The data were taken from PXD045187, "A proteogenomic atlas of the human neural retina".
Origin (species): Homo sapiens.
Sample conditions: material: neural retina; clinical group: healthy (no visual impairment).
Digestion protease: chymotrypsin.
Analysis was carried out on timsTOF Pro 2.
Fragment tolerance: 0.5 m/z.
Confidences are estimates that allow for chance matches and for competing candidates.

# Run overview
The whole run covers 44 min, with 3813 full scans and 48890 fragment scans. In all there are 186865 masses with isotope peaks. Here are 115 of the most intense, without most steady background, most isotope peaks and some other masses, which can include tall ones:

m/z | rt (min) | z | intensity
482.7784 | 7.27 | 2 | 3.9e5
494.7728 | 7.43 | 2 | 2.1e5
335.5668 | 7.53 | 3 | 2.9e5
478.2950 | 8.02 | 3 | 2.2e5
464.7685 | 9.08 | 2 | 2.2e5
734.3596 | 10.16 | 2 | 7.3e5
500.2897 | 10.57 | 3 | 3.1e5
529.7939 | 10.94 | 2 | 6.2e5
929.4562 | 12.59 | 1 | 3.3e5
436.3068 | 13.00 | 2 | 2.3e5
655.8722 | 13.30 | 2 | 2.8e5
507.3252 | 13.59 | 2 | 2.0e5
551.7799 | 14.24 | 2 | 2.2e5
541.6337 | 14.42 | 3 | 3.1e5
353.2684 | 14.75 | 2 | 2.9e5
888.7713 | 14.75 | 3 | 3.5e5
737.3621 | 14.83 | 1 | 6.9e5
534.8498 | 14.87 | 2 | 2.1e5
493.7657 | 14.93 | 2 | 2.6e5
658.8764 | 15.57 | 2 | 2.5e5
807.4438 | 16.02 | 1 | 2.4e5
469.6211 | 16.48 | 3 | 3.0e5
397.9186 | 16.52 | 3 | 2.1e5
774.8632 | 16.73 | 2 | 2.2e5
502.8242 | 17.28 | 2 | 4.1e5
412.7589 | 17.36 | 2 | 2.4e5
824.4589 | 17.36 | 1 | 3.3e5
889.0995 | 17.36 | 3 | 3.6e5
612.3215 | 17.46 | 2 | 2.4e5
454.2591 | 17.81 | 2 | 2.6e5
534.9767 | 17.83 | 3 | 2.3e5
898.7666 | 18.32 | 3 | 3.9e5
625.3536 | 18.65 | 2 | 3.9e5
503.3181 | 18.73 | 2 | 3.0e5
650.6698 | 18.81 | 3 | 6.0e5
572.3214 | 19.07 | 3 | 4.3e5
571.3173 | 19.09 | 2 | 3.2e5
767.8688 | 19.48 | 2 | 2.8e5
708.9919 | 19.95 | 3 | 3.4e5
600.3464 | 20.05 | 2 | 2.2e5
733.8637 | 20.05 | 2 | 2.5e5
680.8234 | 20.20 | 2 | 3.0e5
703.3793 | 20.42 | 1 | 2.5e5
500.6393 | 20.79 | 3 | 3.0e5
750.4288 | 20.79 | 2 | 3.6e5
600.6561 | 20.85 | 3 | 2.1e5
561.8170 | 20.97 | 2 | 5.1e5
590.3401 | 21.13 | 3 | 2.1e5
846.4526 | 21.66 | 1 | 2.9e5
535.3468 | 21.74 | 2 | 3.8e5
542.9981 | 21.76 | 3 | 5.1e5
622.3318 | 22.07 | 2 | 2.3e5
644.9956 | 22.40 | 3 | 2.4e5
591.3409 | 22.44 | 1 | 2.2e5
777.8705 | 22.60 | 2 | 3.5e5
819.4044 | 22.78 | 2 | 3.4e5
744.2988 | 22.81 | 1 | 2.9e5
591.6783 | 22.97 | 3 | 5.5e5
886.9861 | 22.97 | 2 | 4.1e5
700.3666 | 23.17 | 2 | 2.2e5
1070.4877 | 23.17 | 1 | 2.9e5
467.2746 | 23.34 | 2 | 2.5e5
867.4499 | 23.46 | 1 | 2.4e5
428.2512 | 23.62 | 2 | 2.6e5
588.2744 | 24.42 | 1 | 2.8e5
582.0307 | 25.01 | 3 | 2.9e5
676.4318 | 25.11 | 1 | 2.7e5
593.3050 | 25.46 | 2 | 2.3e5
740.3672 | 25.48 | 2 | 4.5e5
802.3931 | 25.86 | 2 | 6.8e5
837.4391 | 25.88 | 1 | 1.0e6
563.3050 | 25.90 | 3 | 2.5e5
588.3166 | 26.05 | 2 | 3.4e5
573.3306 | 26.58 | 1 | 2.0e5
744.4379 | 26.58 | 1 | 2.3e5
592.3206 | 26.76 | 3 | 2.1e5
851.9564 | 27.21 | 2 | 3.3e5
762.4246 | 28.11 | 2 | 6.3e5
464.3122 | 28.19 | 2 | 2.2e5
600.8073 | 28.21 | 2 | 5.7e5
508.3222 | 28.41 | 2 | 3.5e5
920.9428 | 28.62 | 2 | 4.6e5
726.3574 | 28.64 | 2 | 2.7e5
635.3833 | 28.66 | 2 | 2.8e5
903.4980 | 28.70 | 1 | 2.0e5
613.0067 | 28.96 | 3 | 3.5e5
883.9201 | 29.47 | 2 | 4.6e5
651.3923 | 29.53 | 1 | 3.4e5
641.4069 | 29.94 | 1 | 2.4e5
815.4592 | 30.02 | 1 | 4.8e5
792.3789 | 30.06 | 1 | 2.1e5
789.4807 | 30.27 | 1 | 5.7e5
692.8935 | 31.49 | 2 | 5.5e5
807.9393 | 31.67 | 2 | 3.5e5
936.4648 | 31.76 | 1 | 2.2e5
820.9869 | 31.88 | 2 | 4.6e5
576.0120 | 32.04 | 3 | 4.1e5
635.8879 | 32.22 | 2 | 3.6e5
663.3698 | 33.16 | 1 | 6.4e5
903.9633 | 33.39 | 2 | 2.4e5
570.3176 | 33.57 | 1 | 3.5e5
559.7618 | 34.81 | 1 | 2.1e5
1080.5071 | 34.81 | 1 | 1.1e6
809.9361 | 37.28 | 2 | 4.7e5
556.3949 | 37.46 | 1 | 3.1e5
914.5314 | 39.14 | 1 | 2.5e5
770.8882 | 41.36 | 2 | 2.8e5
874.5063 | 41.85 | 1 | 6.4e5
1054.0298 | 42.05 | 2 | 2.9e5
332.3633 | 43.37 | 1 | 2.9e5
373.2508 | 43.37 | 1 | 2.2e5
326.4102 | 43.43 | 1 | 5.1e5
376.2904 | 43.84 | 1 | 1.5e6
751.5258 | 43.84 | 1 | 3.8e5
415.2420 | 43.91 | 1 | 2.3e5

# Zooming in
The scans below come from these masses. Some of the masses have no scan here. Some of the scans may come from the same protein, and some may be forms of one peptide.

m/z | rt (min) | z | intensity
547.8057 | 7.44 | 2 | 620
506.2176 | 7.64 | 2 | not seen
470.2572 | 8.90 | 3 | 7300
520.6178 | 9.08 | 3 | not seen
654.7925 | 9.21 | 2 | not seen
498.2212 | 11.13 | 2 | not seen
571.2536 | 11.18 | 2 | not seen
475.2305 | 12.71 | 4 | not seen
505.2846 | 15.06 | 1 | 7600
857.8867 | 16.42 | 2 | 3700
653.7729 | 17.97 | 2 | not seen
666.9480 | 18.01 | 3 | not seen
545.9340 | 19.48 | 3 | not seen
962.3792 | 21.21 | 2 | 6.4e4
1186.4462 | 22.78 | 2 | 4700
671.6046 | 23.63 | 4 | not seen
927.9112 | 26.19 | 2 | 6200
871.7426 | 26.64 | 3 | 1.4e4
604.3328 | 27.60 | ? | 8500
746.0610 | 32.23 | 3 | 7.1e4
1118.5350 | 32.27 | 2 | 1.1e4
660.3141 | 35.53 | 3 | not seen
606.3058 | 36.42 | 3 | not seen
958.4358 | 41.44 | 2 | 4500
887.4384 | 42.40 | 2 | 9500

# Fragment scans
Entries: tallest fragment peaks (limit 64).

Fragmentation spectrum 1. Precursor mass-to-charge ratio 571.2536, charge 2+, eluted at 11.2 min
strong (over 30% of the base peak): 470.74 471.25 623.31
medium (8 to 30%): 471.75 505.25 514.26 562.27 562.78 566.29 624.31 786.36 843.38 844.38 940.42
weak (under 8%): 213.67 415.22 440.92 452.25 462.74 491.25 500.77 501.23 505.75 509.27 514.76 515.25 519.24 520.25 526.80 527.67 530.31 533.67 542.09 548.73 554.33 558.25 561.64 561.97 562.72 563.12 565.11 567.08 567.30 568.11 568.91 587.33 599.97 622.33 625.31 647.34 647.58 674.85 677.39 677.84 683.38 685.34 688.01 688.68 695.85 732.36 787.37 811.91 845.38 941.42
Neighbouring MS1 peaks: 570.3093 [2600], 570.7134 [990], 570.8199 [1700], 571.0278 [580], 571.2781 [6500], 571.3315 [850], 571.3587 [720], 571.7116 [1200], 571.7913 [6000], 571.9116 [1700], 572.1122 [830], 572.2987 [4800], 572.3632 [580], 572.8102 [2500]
Assignments: 566.29 -> y6, 623.31 -> y7 +G, 786.36 -> y8 +Y, 843.38 -> y9 +G, 940.42 -> y10 +P, 470.74 -> y10^2, 514.26 -> y11^2 +S, 519.24 -> b6, 505.25 -> y11-18^2, 501.23 -> b6-18, 562.27 -> p-18^2, 624.31 -> y7 13C, 787.37 -> y8 13C, 844.38 -> y9 13C, 941.42 -> y10 13C
Best match: GGSPGYGGGRGGY
Assignment confidence: 99%
Lower-ranked matches: none close
Source protein: Heterogeneous nuclear ribonucleoproteins A2/B1 (HNRNPA2B1, P22626)

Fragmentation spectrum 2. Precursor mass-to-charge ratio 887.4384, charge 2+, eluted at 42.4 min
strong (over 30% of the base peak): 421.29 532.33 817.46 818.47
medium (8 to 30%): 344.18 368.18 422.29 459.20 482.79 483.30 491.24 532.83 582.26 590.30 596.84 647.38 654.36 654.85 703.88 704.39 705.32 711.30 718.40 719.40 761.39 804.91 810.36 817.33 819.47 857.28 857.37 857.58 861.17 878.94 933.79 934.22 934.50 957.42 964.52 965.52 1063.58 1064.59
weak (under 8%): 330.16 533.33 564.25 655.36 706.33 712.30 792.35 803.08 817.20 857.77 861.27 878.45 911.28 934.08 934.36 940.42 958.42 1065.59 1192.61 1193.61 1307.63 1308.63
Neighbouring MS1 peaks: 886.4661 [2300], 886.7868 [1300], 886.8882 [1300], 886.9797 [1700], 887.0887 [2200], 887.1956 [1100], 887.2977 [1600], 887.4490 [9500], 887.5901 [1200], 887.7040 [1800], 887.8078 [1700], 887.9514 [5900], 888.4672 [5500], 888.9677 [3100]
Assignments: 368.18 -> y3 +DSF, 582.26 -> y5 +DV, 711.30 -> y6 +E, 810.36 -> y7 +V, 957.42 -> y8 +F, 421.29 -> b4, 647.38 -> b6 +PE, 718.40 -> b7 +A, 817.46 -> b8 +V, 964.52 -> b9 +F, 482.79 -> b9^2, 1063.58 -> b10 +V, 532.33 -> b10^2, 1192.61 -> b11 +E, 596.84 -> b11^2, 1307.63 -> b12 +D, 654.36 -> b12^2, 703.88 -> b13^2 +V, 761.39 -> b14^2 +D, 804.91 -> b15^2 +S, 564.25 -> y5-18, 792.35 -> y7-18, 878.45 -> p-18^2, 422.29 -> b4 13C, 712.30 -> y6 13C, 719.40 -> b7 13C, 818.47 -> b8 13C, 958.42 -> y8 13C, 965.52 -> b9 13C, 1064.59 -> b10 13C, 1193.61 -> b11 13C, 1308.63 -> b12 13C
Best match: HLGIPEAVFVEDVDSF
Assignment confidence: 99%
Lower-ranked matches: none close
Source protein: Prefoldin subunit 3 (VBP1, P61758)

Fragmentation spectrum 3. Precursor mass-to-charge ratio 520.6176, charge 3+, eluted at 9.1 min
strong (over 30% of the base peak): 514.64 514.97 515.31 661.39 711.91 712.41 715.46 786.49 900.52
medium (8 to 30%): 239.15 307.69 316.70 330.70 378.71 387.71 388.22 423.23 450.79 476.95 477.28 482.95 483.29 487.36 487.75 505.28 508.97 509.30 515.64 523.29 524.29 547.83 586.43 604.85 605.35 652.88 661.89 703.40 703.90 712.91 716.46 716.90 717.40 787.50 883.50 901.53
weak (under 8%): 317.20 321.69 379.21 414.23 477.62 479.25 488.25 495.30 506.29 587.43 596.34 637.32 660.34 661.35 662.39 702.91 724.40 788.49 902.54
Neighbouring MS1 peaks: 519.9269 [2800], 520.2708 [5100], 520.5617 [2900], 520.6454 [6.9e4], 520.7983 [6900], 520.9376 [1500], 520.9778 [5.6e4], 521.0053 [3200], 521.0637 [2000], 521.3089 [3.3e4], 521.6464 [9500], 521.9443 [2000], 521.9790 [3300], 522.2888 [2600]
Assignments: 487.36 -> y4, 586.43 -> y5 +V, 715.46 -> y6 +E, 786.49 -> y7 +A, 900.52 -> y8 +N, 450.79 -> y8^2, 547.83 -> y10^2 +GH, 604.85 -> y11^2 +N, 661.39 -> y12^2 +I, 711.91 -> y13^2 +T, 239.15 -> b2 +HT, 523.29 -> b5 +ING, 660.34 -> b6 +H, 330.70 -> b6^2, 387.71 -> b7^2 +N, 423.23 -> b8^2 +A, 487.75 -> b9^2 +E, 883.50 -> y8-17, 702.91 -> y13-18^2, 505.28 -> b5-18, 378.71 -> b7-18^2, 414.23 -> b8-18^2, 495.30 -> a5, 514.64 -> p-18^3, 524.29 -> b5 13C, 587.43 -> y5 13C, 716.46 -> y6 13C, 787.50 -> y7 13C, 901.53 -> y8 13C
Best match: HTINGHNAEVRKAL
Assignment confidence: 99%
Lower-ranked matches: none close
Source protein: Heterogeneous nuclear ribonucleoproteins A2/B1 (HNRNPA2B1, P22626)

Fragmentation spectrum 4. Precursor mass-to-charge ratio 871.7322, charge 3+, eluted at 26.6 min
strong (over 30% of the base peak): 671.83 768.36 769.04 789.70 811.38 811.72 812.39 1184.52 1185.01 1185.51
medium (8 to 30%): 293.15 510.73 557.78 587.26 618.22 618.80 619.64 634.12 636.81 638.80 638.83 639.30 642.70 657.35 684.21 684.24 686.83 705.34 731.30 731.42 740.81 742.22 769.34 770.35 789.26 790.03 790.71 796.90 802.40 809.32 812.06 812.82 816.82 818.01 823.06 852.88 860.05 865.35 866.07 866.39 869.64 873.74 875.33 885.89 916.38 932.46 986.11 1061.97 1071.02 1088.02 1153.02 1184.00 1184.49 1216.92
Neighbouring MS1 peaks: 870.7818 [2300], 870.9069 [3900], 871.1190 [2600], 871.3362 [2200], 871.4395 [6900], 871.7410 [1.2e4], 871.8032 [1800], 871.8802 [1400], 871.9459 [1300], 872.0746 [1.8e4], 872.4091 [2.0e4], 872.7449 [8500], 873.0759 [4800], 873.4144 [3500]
Assignments: 587.26 -> y4, 865.35 -> y6 +DY, 1184.52 -> y19^2, 789.70 -> y19^3, 731.42 -> b7, 671.83 -> b12^2, 740.81 -> b13^2 +H, 796.90 -> b14^2 +L, 932.46 -> b16^2 +RD, 1088.02 -> b18^2 +YF, 768.36 -> b19^3 +E, 1216.92 -> b20^2 +E, 811.72 -> b20^3, 875.33 -> b15^2 or y13-18^2
Best match: FVGGIKEDTEEHHLRDYFEEY
Assignment confidence: 99%
Lower-ranked matches: none close
Source protein: Heterogeneous nuclear ribonucleoproteins A2/B1 (HNRNPA2B1, P22626)

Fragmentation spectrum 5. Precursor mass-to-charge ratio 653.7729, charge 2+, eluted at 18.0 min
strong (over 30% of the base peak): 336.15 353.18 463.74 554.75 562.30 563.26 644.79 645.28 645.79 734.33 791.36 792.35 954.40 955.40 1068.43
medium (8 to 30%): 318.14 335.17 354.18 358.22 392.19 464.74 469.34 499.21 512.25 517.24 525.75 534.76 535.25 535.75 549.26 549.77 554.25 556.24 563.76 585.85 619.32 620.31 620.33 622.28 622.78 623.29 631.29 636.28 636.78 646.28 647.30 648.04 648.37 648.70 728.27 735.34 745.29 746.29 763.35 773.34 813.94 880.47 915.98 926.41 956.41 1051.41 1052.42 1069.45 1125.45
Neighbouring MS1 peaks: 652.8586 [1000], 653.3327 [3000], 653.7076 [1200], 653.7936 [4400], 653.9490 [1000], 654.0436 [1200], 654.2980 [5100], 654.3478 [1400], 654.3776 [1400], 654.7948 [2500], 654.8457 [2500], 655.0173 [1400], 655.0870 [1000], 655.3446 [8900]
Assignments: 353.18 -> y3 +NGY, 745.29 -> y7, 358.22 -> b4, 562.30 -> b6 +GF, 619.32 -> b7 +G, 734.33 -> b8 +D, 791.36 -> b9 +G, 954.40 -> b10 +Y, 1068.43 -> b11 +N, 1125.45 -> b12 +G, 563.26 -> b12^2, 335.17 -> y3-18, 336.15 -> y3-17, 499.21 -> y4-17, 556.24 -> y5-17, 728.27 -> y7-17, 773.34 -> b9-18, 1051.41 -> b11-17, 644.79 -> p-18^2, 354.18 -> y3 13C, 735.34 -> b8 13C, 792.35 -> b9 13C, 955.40 -> b10 13C, 1052.42 -> b11-17 13C, 1069.45 -> b11 13C
Best match: GSGRGFGDGYNGY
Assignment confidence: 99%
Lower-ranked matches: none close
Source protein: Heterogeneous nuclear ribonucleoproteins A2/B1 (HNRNPA2B1, P22626)

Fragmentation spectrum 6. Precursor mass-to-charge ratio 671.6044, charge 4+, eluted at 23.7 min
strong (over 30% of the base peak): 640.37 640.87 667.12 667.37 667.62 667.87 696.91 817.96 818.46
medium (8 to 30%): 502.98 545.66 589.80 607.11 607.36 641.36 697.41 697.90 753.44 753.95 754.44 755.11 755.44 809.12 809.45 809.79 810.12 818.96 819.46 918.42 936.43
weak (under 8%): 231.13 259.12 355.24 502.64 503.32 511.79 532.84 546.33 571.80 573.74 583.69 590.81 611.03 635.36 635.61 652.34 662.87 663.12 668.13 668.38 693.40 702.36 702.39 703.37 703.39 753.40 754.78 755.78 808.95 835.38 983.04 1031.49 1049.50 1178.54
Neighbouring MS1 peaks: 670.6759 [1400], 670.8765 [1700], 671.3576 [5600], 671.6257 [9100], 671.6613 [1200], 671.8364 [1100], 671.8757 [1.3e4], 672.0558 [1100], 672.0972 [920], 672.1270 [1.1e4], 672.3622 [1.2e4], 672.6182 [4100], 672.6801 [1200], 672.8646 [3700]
Assignments: 635.36 -> y5, 640.37 -> y11^2, 696.91 -> y12^2 +I, 502.98 -> y13^3 +I, 817.96 -> y14^2 +E, 545.66 -> y14^3, 259.12 -> b2 +EE, 607.11 -> b5 +YGK, 835.38 -> b7 +ID, 936.43 -> b8 +T, 1049.50 -> b9 +I, 702.39 -> b6-18, 918.42 -> b8-18, 1031.49 -> b9-18, 231.13 -> a2, 589.80 -> b10^2 or y10^2, 753.44 -> y13^2 or b13^2, 809.12 -> y14-18^2 or y21^3, 667.37 -> p-18^4
Best match: EEYGKIDTIEIITDRQSGKKRGF
Assignment confidence: 99%
Lower-ranked matches: none close
Source protein: Heterogeneous nuclear ribonucleoproteins A2/B1 (HNRNPA2B1, P22626)

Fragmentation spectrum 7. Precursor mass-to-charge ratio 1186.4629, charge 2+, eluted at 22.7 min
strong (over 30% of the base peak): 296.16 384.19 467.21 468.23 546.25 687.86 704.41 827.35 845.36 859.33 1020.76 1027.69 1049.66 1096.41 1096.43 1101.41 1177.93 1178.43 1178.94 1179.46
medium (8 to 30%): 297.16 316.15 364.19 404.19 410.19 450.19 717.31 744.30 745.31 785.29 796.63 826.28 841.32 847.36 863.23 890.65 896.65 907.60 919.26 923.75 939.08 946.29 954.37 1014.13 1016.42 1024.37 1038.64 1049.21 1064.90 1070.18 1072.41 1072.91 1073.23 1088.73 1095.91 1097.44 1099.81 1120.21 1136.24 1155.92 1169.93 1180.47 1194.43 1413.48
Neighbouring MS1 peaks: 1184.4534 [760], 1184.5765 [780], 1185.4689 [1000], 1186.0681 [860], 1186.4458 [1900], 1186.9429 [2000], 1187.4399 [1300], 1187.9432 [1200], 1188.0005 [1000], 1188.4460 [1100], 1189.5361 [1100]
Assignments: 296.16 -> y2 +NY, 410.19 -> y4 +GG, 467.21 -> y5 +G, 744.30 -> y7 +NY, 859.33 -> y8 +D, 1413.48 -> y14, 546.25 -> b7, 717.31 -> b9 +GN, 845.36 -> b10 +Q, 1016.42 -> b13 +GGG, 450.19 -> y5-17, 841.32 -> y8-18, 827.35 -> b10-18, 1177.93 -> p-18^2, 1178.43 -> p-17^2
Best match: GGGGPGYGNQGGGYGGGYDNYGGGNY
Assignment confidence: 90%
Lower-ranked matches: none close
Source protein: Heterogeneous nuclear ribonucleoproteins A2/B1 (HNRNPA2B1, P22626)

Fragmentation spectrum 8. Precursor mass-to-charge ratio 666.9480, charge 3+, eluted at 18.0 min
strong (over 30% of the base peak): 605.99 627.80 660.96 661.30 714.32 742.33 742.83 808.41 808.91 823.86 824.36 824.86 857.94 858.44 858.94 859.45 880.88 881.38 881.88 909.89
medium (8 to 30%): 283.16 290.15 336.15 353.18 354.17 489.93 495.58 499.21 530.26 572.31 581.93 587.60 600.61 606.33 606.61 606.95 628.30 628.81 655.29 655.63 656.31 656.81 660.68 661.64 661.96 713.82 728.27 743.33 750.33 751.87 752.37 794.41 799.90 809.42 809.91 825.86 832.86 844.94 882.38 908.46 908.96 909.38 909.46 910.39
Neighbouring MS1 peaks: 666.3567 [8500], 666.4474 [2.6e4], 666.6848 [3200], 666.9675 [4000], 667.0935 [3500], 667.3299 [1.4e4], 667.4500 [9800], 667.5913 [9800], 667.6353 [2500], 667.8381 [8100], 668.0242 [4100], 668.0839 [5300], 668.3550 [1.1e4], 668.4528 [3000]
Assignments: 353.18 -> y3 +NGY, 581.93 -> y11^2, 530.26 -> b6, 750.33 -> b8 +YG, 627.80 -> b13^2, 713.82 -> b15^2 +GD, 742.33 -> b16^2 +G, 823.86 -> b17^2 +Y, 880.88 -> b18^2 +N, 499.21 -> y4-17, 728.27 -> y7-17, 661.30 -> p-18^3
Best match: RGGSDGYGSGRGFGDGYNGY
Assignment confidence: 99%
Lower-ranked matches: none close
Source protein: Heterogeneous nuclear ribonucleoproteins A2/B1 (HNRNPA2B1, P22626)

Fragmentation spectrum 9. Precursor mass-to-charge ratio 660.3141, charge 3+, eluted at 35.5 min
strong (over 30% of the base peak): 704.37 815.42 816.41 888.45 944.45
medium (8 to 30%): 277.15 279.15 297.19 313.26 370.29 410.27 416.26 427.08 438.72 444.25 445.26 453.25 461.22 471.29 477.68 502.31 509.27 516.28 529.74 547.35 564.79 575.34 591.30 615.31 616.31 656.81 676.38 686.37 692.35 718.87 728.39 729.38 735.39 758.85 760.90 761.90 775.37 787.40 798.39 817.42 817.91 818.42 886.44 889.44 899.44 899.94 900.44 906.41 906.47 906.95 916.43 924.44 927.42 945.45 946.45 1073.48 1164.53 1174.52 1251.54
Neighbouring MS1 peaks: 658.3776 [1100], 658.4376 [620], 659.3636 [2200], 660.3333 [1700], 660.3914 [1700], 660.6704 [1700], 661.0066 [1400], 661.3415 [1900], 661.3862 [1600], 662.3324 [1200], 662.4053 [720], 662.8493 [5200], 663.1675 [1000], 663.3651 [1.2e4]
Assignments: 615.31 -> y4, 728.39 -> y5 +L, 815.42 -> y6 +S, 944.45 -> y7 +E, 1073.48 -> y8 +E, 1174.52 -> y9 +T, 575.34 -> b6, 704.37 -> b7 +E, 906.41 -> b9 +TT, 1164.53 -> b11 +EE, 1251.54 -> b12 +S, 760.90 -> b14^2 +LR, 817.91 -> b15^2 +N, 899.44 -> b16^2 +Y, 798.39 -> y6-17, 927.42 -> y7-17, 410.27 -> b5-18, 686.37 -> b7-18, 787.40 -> b8-18, 888.45 -> b9-18, 509.27 -> b10-18^2, 313.26 -> a4, 547.35 -> a6, 676.38 -> a7, 616.31 -> y4 13C, 816.41 -> y6 13C, 889.44 -> b9-18 13C, 945.45 -> y7 13C
Best match: IGGLSFETTEESLRNYY
Assignment confidence: 99%
Lower-ranked matches: none close
Source protein: Heterogeneous nuclear ribonucleoproteins A2/B1 (HNRNPA2B1, P22626)

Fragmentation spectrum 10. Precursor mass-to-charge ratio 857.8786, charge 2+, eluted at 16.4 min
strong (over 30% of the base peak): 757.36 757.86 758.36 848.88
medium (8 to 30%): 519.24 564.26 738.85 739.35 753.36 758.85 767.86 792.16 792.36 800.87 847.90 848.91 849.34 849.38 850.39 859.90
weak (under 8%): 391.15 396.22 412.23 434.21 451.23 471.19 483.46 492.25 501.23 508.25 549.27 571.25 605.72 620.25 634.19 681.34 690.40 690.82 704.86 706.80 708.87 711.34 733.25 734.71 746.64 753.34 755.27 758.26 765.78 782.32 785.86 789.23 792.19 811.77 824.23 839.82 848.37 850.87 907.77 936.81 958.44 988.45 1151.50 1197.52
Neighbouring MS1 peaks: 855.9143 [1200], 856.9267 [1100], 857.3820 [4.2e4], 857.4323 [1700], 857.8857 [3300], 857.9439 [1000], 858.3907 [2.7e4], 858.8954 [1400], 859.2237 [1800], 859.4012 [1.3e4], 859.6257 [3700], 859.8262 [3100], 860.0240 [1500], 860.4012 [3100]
Assignments: 564.26 -> y7, 757.36 -> y17^2, 800.87 -> y18^2 +S, 519.24 -> b6, 690.40 -> b9 +GGG, 988.45 -> b12 +R[Dimethyl]GG, 1151.50 -> b13 +Y, 738.85 -> b18^2, 792.16 -> y18-18^2, 501.23 -> b6-18, 848.88 -> p-18^2
Best match: GGSPGYGGGR[Dimethyl]GGYGGGGPGY
Assignment confidence: 35%
Lower-ranked matches: something unlisted (confidence 65%)
Source protein: Heterogeneous nuclear ribonucleoproteins A2/B1 (HNRNPA2B1, P22626), if the peptide is right

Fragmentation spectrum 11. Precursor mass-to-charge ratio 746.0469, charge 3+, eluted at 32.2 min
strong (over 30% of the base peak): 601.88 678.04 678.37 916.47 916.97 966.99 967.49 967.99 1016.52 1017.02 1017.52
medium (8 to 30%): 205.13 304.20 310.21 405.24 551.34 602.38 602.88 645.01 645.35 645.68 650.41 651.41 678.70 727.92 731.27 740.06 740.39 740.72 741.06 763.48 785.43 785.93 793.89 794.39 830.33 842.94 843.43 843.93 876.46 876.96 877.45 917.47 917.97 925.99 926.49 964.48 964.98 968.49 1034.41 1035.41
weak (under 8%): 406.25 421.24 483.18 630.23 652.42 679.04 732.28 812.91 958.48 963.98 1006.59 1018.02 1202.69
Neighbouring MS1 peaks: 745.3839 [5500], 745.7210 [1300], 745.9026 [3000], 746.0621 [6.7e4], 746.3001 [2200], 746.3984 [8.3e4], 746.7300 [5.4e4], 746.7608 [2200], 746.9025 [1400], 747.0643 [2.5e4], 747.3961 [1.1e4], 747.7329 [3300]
Assignments: 310.21 -> y2 +KY, 551.34 -> y4 +LQ, 650.41 -> y5 +V, 763.48 -> y6 +I, 1006.59 -> y8 +DK, 1202.69 -> y10 +PV, 601.88 -> y10^2, 727.92 -> y12^2 +HD, 842.94 -> y14^2 +DD, 916.47 -> y15^2 +F, 966.99 -> y16^2 +T, 645.35 -> y16^3, 1017.02 -> y17^2 +V, 678.04 -> y17^3, 205.13 -> b2 +GF, 304.20 -> b3 +V, 405.24 -> b4 +T, 1034.41 -> b9, 793.89 -> b14^2, 963.98 -> b17^2 +VLQ, 421.24 -> y3-17, 740.39 -> p-18^3, 651.41 -> y5 13C, 1035.41 -> b9 13C
Best match: GFVTFDDHDPVDKIVLQKY
Assignment confidence: 99%
Lower-ranked matches: none close
Source protein: Heterogeneous nuclear ribonucleoproteins A2/B1 (HNRNPA2B1, P22626)

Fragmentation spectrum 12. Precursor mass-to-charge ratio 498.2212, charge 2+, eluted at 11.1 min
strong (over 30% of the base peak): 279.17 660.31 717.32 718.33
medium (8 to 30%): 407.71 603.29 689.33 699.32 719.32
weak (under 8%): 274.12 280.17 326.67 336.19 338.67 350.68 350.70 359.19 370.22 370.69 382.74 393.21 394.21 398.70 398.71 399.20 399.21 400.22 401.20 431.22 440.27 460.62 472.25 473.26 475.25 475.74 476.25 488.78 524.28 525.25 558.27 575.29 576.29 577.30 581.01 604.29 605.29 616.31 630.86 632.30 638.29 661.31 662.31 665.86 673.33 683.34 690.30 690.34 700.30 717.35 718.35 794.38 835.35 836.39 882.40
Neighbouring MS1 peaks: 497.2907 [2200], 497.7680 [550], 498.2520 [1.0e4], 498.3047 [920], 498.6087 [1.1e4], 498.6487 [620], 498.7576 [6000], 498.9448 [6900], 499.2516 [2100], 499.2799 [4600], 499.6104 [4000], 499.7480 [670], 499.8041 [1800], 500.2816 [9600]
Assignments: 279.17 -> y2 +PY, 336.19 -> y3 +G, 393.21 -> y4 +G, 524.28 -> y5 +M, 472.25 -> b5, 603.29 -> b6 +M, 660.31 -> b7 +G, 717.32 -> b8 +G, 407.71 -> b9^2 +P, 699.32 -> b8-18, 575.29 -> a6, 689.33 -> a8, 473.26 -> b5 13C, 604.29 -> b6 13C, 661.31 -> b7 13C
Best match: GGSRNMGGPY
Assignment confidence: 99%
Lower-ranked matches: none close
Source protein: Heterogeneous nuclear ribonucleoproteins A2/B1 (HNRNPA2B1, P22626)

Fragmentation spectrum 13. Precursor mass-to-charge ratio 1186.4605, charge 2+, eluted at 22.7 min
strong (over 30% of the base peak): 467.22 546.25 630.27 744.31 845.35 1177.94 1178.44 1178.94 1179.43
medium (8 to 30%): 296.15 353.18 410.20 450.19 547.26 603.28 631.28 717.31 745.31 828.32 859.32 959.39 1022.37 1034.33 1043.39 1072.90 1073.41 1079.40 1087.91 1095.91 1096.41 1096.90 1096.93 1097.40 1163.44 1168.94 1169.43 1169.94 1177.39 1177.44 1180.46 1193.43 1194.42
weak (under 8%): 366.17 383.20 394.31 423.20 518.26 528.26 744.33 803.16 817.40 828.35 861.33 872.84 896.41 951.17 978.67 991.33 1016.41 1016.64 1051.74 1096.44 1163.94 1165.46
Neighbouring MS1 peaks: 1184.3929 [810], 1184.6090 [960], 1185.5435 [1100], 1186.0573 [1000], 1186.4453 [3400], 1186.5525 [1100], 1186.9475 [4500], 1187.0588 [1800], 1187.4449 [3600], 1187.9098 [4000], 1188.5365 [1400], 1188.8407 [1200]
The same precursor as scan 7 and at about the same time. The peaks in common include that scan's b9, b10, b13, y2, y4, y5, y7 and y8.
Assignments: 296.15 -> y2 +NY, 353.18 -> y3 +G, 410.20 -> y4 +G, 467.22 -> y5 +G, 630.27 -> y6 +Y, 744.31 -> y7 +N, 859.32 -> y8 +D, 1022.37 -> y9 +Y, 1079.40 -> y10 +G, 1193.43 -> y12 +GG, 383.20 -> b6, 546.25 -> b7 +Y, 603.28 -> b8 +G, 717.31 -> b9 +N, 845.35 -> b10 +Q, 959.39 -> b12 +GG, 1016.41 -> b13 +G, 450.19 -> y5-17, 366.17 -> b6-17, 528.26 -> b7-18, 828.32 -> b10-17, 518.26 -> a7, 817.40 -> a10, 1177.94 -> p-18^2, 1178.44 -> p-17^2, 547.26 -> b7 13C, 631.28 -> y6 13C
Best match: GGGGPGYGNQGGGYGGGYDNYGGGNY
Assignment confidence: 99%
Lower-ranked matches: none close
Source protein: Heterogeneous nuclear ribonucleoproteins A2/B1 (HNRNPA2B1, P22626)

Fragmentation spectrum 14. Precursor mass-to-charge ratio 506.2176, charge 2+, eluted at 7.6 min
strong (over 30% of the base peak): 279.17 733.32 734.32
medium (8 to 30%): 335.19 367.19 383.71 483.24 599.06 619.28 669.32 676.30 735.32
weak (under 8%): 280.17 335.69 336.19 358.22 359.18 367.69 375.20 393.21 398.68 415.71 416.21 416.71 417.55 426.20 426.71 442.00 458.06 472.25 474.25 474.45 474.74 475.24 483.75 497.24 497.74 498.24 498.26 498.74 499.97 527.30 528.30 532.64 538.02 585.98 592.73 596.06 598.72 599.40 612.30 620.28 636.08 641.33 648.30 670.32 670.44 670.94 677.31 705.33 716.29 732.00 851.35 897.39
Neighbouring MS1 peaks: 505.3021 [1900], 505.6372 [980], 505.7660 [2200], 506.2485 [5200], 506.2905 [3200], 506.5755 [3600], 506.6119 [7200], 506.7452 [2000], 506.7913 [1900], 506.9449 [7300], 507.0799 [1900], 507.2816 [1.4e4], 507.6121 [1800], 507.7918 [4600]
Against scan 12, this peptide measures about 15.99 Da heavier. Recurring here: scan 12's b5, y2, y3 and y4. Moved by the same mass: that scan's b6 to 619.28, b7 to 676.30, b8 to 733.32.
Assignments: 279.17 -> y2 +PY, 336.19 -> y3 +G, 393.21 -> y4 +G, 897.39 -> y8, 358.22 -> b4, 472.25 -> b5 +N, 619.28 -> b6 +M[Oxidation], 676.30 -> b7 +G, 733.32 -> b8 +G, 367.19 -> b8^2, 375.20 -> y4-18, 716.29 -> b8-17, 620.28 -> b6 13C, 677.31 -> b7 13C, 734.32 -> b8 13C
Best match: GGSRNM[Oxidation]GGPY
Assignment confidence: 99%
Lower-ranked matches: none close
Source protein: Heterogeneous nuclear ribonucleoproteins A2/B1 (HNRNPA2B1, P22626)

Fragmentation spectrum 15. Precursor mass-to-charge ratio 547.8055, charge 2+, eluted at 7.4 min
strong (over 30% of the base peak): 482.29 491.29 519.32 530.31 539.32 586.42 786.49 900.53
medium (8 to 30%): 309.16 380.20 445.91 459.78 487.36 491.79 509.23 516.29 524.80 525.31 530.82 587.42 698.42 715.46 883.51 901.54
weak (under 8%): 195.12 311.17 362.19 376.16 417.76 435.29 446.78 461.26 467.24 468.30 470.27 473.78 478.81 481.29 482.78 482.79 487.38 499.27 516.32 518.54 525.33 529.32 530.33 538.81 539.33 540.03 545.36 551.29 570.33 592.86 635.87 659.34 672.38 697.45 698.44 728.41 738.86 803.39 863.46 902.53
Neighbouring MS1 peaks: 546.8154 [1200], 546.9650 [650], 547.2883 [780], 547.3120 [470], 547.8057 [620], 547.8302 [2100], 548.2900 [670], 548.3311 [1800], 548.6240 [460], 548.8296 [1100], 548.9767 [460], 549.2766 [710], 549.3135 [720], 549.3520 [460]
Against scan 3, this peptide measures about 465.23 Da lighter. Recurring here: that scan's y4, y5, y6, y7 and y8. Moved by the same mass: scan 3's b6 to 195.12 (b2 here).
Assignments: 487.36 -> y4, 586.42 -> y5 +V, 715.46 -> y6 +E, 786.49 -> y7 +A, 900.53 -> y8 +N, 519.32 -> y9^2 +H, 195.12 -> b2 +GH, 309.16 -> b3 +N, 380.20 -> b4 +A, 509.23 -> b5 +E, 482.29 -> b9^2, 697.45 -> y6-18, 698.42 -> y6-17, 883.51 -> y8-17, 362.19 -> b4-18, 491.29 -> b5-18, 587.42 -> y5 13C, 901.54 -> y8 13C
Best match: GHNAEVRKAL
Assignment confidence: 99%
Lower-ranked matches: none close
Source protein: Heterogeneous nuclear ribonucleoproteins A2/B1 (HNRNPA2B1, P22626)

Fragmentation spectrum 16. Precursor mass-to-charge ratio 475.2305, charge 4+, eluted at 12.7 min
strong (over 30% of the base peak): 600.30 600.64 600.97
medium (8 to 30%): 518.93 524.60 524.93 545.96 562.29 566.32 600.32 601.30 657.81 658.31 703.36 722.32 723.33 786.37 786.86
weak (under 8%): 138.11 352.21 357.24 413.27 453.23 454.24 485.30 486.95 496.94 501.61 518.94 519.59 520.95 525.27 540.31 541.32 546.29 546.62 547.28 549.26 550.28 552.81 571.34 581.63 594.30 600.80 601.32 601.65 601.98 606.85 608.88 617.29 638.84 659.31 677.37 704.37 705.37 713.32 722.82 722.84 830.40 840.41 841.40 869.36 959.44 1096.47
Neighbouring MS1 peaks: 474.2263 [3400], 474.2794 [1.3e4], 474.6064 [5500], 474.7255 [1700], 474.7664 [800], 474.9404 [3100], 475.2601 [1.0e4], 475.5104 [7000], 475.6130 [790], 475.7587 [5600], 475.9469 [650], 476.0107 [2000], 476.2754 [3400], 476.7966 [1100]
Assignments: 453.23 -> y3 +RDY, 566.32 -> y4 +L, 703.36 -> y5 +H, 840.41 -> y6 +H, 600.30 -> y9^2 +TEE, 722.32 -> y11^2 +ED, 786.37 -> y12^2 +K, 524.93 -> y12^3, 562.29 -> y13^3 +I, 723.33 -> b13^2, 518.93 -> y12-18^3 or y12-17^3, 657.81 -> y10^2 or b12-18^2, 704.37 -> y5 13C, 841.40 -> y6 13C
Best match: VGGIKEDTEEHHLRDY
Assignment confidence: 99%
Lower-ranked matches: none close
Source protein: Heterogeneous nuclear ribonucleoproteins A2/B1 (HNRNPA2B1, P22626) (or a close relative)

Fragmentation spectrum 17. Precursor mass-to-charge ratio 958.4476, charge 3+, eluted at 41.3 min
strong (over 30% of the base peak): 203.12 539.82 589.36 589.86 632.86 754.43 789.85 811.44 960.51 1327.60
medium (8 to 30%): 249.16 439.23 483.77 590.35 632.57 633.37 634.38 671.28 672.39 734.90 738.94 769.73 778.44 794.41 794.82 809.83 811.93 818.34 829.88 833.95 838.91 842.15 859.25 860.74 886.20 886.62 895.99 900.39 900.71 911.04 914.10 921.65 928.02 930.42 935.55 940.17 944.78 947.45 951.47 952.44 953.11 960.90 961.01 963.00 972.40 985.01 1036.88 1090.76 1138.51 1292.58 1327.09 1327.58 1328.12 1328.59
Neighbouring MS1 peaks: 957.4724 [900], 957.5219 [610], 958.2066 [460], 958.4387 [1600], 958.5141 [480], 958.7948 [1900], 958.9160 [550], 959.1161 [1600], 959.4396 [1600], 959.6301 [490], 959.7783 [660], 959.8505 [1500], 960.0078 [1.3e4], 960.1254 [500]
Assignments: no assignments
Best match: unknown

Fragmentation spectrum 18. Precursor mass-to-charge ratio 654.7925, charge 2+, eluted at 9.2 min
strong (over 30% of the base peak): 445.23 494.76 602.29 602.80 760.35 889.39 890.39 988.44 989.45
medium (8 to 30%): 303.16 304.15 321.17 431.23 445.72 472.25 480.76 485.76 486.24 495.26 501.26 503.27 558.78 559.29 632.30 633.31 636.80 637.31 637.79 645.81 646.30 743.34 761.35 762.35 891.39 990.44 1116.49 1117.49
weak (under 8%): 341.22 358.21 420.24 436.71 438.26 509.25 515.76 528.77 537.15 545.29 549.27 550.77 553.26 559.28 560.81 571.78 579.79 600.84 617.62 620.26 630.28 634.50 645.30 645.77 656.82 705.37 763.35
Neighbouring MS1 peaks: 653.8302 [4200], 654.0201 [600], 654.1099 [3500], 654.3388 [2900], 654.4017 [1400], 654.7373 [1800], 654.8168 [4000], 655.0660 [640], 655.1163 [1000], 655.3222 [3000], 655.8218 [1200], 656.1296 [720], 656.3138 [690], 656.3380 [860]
Assignments: 321.17 -> y3 +QSS, 420.24 -> y4 +V, 549.27 -> y5 +E, 501.26 -> b4, 632.30 -> b5 +M, 760.35 -> b6 +Q, 889.39 -> b7 +E, 445.23 -> b7^2, 988.44 -> b8 +V, 494.76 -> b8^2, 1116.49 -> b9 +Q, 558.78 -> b9^2, 303.16 -> y3-18, 743.34 -> b6-17, 602.29 -> b10^2 or y10-18^2, 645.81 -> p-18^2, 633.31 -> b5 13C, 890.39 -> b7 13C, 989.45 -> b8 13C, 1117.49 -> b9 13C
Best match: SRQEMQEVQSS
Assignment confidence: 99%
Lower-ranked matches: none close
Source protein: Heterogeneous nuclear ribonucleoproteins A2/B1 (HNRNPA2B1, P22626)

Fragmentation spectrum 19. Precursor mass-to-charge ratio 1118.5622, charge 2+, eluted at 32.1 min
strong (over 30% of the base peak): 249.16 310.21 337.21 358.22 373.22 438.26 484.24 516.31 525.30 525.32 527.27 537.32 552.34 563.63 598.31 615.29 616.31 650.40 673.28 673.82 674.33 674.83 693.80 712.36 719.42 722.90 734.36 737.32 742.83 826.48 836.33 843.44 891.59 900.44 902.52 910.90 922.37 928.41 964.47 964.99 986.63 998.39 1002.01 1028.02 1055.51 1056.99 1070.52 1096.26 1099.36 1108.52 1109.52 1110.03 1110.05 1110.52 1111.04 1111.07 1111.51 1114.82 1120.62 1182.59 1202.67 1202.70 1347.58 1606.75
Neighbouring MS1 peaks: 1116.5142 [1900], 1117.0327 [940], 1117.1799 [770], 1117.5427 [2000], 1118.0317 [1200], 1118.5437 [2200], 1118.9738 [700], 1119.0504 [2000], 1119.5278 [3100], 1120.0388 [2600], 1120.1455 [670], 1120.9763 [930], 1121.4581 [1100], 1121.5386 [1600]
Same neutral mass as scan 11, at another charge and at about the same time. Recurring here: that scan's y2, y5 and y10.
Assignments: 310.21 -> y2 +KY, 438.26 -> y3 +Q, 650.40 -> y5 +VL, 891.59 -> y7 +KI, 1202.70 -> y10 +PVD, 552.34 -> b5, 1109.52 -> p-18^2
Best match: GFVTFDDHDPVDKIVLQKY
Assignment confidence: 99%
Lower-ranked matches: none close
Source protein: Heterogeneous nuclear ribonucleoproteins A2/B1 (HNRNPA2B1, P22626)

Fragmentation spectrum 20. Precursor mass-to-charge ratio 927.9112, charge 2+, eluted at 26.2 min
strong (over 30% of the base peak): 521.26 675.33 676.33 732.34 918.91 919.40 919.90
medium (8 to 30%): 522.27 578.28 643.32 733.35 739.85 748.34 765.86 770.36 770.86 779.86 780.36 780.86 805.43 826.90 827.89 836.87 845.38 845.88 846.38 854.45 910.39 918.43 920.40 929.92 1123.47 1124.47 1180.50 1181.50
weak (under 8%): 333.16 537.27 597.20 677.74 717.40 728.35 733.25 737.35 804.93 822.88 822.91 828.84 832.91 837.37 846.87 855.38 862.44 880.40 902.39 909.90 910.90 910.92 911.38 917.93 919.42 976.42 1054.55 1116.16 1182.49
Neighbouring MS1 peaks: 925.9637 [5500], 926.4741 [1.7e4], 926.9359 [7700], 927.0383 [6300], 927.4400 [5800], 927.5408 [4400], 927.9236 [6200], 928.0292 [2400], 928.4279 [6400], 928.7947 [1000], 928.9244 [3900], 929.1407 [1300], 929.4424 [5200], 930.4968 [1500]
Assignments: 521.26 -> y5, 578.28 -> y6 +G, 675.33 -> y7 +P, 732.34 -> y8 +G, 739.85 -> y16^2, 748.34 -> b8, 805.43 -> b9 +G, 862.44 -> b10 +G, 1123.47 -> b12 +NF, 1180.50 -> b13 +G, 845.38 -> b10-17, 918.91 -> p-18^2, 522.27 -> y5 13C, 676.33 -> y7 13C, 733.25 -> y8 13C, 1124.47 -> b12 13C, 1181.50 -> b13 13C
Best match: GFGDSR[Methyl]GGGGNFGPGPGSNF
Assignment confidence: 75%
Lower-ranked matches: something unlisted (confidence 25%)
Source protein: Heterogeneous nuclear ribonucleoproteins A2/B1 (HNRNPA2B1, P22626), if the peptide is right

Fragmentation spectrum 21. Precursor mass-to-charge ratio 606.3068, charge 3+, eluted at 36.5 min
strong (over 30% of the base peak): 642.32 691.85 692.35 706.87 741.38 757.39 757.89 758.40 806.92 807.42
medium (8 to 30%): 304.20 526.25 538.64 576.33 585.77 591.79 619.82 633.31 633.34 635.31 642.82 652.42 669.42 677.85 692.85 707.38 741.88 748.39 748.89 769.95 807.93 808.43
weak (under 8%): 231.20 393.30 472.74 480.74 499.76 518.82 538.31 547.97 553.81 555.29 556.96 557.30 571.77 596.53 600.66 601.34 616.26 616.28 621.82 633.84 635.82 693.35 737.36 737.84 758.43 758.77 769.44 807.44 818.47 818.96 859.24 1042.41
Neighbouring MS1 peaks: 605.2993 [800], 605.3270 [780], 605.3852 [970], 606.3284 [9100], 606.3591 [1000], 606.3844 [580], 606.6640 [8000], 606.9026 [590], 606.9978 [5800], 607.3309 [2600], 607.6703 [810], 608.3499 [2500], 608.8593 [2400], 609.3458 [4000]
Against scan 11, this peptide measures about 419.22 Da lighter. Recurring here: that scan's b3. Moved by the same mass, divided by the ion's charge: that scan's y5 to 231.20 (y2 here), y14^2 to 633.34 (y11^2 here), y15^2 to 706.87 (y12^2 here), y16^2 to 757.39 (y13^2 here), y17^2 to 806.92 (y14^2 here).
Assignments: 231.20 -> y2 +VL, 633.34 -> y11^2, 706.87 -> y12^2 +F, 757.39 -> y13^2 +T, 806.92 -> y14^2 +V, 538.64 -> y14^3, 304.20 -> b3 +GFV, 737.36 -> b13^2, 669.42 -> y6-17, 748.39 -> y13-18^2
Best match: GFVTFDDHDPVDKIVL
Assignment confidence: 99%
Lower-ranked matches: none close
Source protein: Heterogeneous nuclear ribonucleoproteins A2/B1 (HNRNPA2B1, P22626)

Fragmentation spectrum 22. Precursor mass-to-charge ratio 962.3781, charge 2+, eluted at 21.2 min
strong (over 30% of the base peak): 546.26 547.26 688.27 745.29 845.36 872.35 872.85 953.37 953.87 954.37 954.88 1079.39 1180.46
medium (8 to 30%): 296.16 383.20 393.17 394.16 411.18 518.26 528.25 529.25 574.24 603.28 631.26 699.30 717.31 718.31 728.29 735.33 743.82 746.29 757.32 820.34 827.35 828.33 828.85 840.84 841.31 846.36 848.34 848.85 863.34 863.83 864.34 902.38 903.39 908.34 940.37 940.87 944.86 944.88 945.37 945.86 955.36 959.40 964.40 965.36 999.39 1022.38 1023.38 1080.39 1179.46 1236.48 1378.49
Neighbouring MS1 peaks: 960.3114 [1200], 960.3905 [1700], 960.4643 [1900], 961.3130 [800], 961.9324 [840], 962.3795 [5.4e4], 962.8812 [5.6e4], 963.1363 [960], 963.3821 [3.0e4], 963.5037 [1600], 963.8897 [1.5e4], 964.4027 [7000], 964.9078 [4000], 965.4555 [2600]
Against scan 13, this peptide measures about 448.16 Da lighter. Recurring here: that scan's b6, b7, b8, b9, b10, b12 and y2. Shifted by that mass: that scan's y8 to 411.18 (y3 here), y9 to 574.24 (y4 here), y10 to 631.26 (y5 here), y12 to 745.29 (y7 here).
Assignments: 296.16 -> y2 +NY, 411.18 -> y3 +D, 574.24 -> y4 +Y, 631.26 -> y5 +G, 688.27 -> y6 +G, 745.29 -> y7 +G, 908.34 -> y8 +Y, 965.36 -> y9 +G, 1022.38 -> y10 +G, 1079.39 -> y11 +G, 1378.49 -> y14 +GNQ, 383.20 -> b6, 546.26 -> b7 +Y, 603.28 -> b8 +G, 717.31 -> b9 +N, 845.36 -> b10 +Q, 902.38 -> b11 +G, 959.40 -> b12 +G, 1179.46 -> b14 +GY, 1236.48 -> b15 +G, 393.17 -> y3-18, 394.16 -> y3-17, 728.29 -> y7-17, 528.25 -> b7-18, 699.30 -> b9-18, 827.35 -> b10-18, 999.39 -> b13-17, 518.26 -> a7, 953.87 -> p-18^2, 529.25 -> b7-18 13C, 547.26 -> b7 13C, 746.29 -> y7 13C, 846.36 -> b10 13C, 903.39 -> b11 13C, 1080.39 -> y11 13C
Best match: GGGGPGYGNQGGGYGGGYDNY
Assignment confidence: 99%
Lower-ranked matches: none close
Source protein: Heterogeneous nuclear ribonucleoproteins A2/B1 (HNRNPA2B1, P22626)

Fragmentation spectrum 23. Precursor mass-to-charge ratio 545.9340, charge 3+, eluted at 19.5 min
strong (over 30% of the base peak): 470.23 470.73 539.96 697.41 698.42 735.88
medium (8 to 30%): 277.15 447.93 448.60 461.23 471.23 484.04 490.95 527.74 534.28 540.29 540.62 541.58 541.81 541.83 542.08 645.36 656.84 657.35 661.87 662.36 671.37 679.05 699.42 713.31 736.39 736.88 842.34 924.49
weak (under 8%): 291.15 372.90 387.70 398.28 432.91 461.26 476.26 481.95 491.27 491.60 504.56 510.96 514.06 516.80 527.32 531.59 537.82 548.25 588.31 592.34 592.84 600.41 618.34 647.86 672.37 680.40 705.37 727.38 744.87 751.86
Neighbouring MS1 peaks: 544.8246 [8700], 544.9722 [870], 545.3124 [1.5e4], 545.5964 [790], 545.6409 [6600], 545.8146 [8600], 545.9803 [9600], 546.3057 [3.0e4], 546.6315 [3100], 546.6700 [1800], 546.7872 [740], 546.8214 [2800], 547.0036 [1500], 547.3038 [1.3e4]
Assignments: 461.23 -> y4, 713.31 -> y6 +HD, 842.34 -> y7 +E, 470.23 -> y8^2 +P, 527.74 -> y9^2 +D, 398.28 -> b4, 697.41 -> b7 +IAD, 588.31 -> b11^2, 656.84 -> b12^2 +H, 735.88 -> b14^2 +TG, 539.96 -> p-18^3, 698.42 -> b7 13C
Best match: GLARIADPEHDHTGF
Assignment confidence: 99%
Lower-ranked matches: none close
Source protein: Mitogen-activated protein kinase 3 (MAPK3, P27361)

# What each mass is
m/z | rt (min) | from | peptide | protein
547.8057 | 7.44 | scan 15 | GHNAEVRKAL | HNRNPA2B1
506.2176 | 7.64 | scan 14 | GGSRNM[Oxidation]GGPY | HNRNPA2B1
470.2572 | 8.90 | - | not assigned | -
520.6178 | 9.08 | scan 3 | HTINGHNAEVRKAL | HNRNPA2B1
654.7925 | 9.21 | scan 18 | SRQEMQEVQSS | HNRNPA2B1
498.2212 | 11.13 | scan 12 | GGSRNMGGPY | HNRNPA2B1
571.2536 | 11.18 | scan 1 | GGSPGYGGGRGGY | HNRNPA2B1
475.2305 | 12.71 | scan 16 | VGGIKEDTEEHHLRDY | HNRNPA2B1 (or a close relative)
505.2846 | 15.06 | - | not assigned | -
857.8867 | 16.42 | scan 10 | GGSPGYGGGR[Dimethyl]GGYGGGGPGY (only a guess) | HNRNPA2B1, if the peptide is right
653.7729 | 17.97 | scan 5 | GSGRGFGDGYNGY | HNRNPA2B1
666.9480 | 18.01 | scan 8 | RGGSDGYGSGRGFGDGYNGY | HNRNPA2B1
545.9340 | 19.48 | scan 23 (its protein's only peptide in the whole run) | GLARIADPEHDHTGF | MAPK3 (rests on one peptide)
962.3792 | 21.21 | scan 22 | GGGGPGYGNQGGGYGGGYDNY | HNRNPA2B1
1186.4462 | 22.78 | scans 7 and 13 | GGGGPGYGNQGGGYGGGYDNYGGGNY | HNRNPA2B1
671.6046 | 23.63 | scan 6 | EEYGKIDTIEIITDRQSGKKRGF | HNRNPA2B1
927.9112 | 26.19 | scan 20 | GFGDSR[Methyl]GGGGNFGPGPGSNF (uncertain) | HNRNPA2B1, if the peptide is right
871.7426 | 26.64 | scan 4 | FVGGIKEDTEEHHLRDYFEEY | HNRNPA2B1
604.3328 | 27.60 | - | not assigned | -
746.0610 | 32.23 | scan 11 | GFVTFDDHDPVDKIVLQKY | HNRNPA2B1
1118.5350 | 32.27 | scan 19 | GFVTFDDHDPVDKIVLQKY | HNRNPA2B1
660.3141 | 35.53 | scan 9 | IGGLSFETTEESLRNYY | HNRNPA2B1
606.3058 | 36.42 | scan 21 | GFVTFDDHDPVDKIVL | HNRNPA2B1
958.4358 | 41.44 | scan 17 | not assigned | -
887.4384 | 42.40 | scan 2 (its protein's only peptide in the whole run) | HLGIPEAVFVEDVDSF | VBP1 (rests on one peptide)

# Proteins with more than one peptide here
- Scans 1, 3, 4, 5, 6, 7, 8, 9, 11, 12, 13, 14, 15, 16, 18, 19, 21 and 22: 15 peptides of Heterogeneous nuclear ribonucleoproteins A2/B1 (HNRNPA2B1, P22626). These scans cover residues 25-41, 115-199, 228-247, 257-295 and 322-331 of its 353 residues. 1 of the peptides could also come from a close relative. Scans 10 and 20 may belong here too.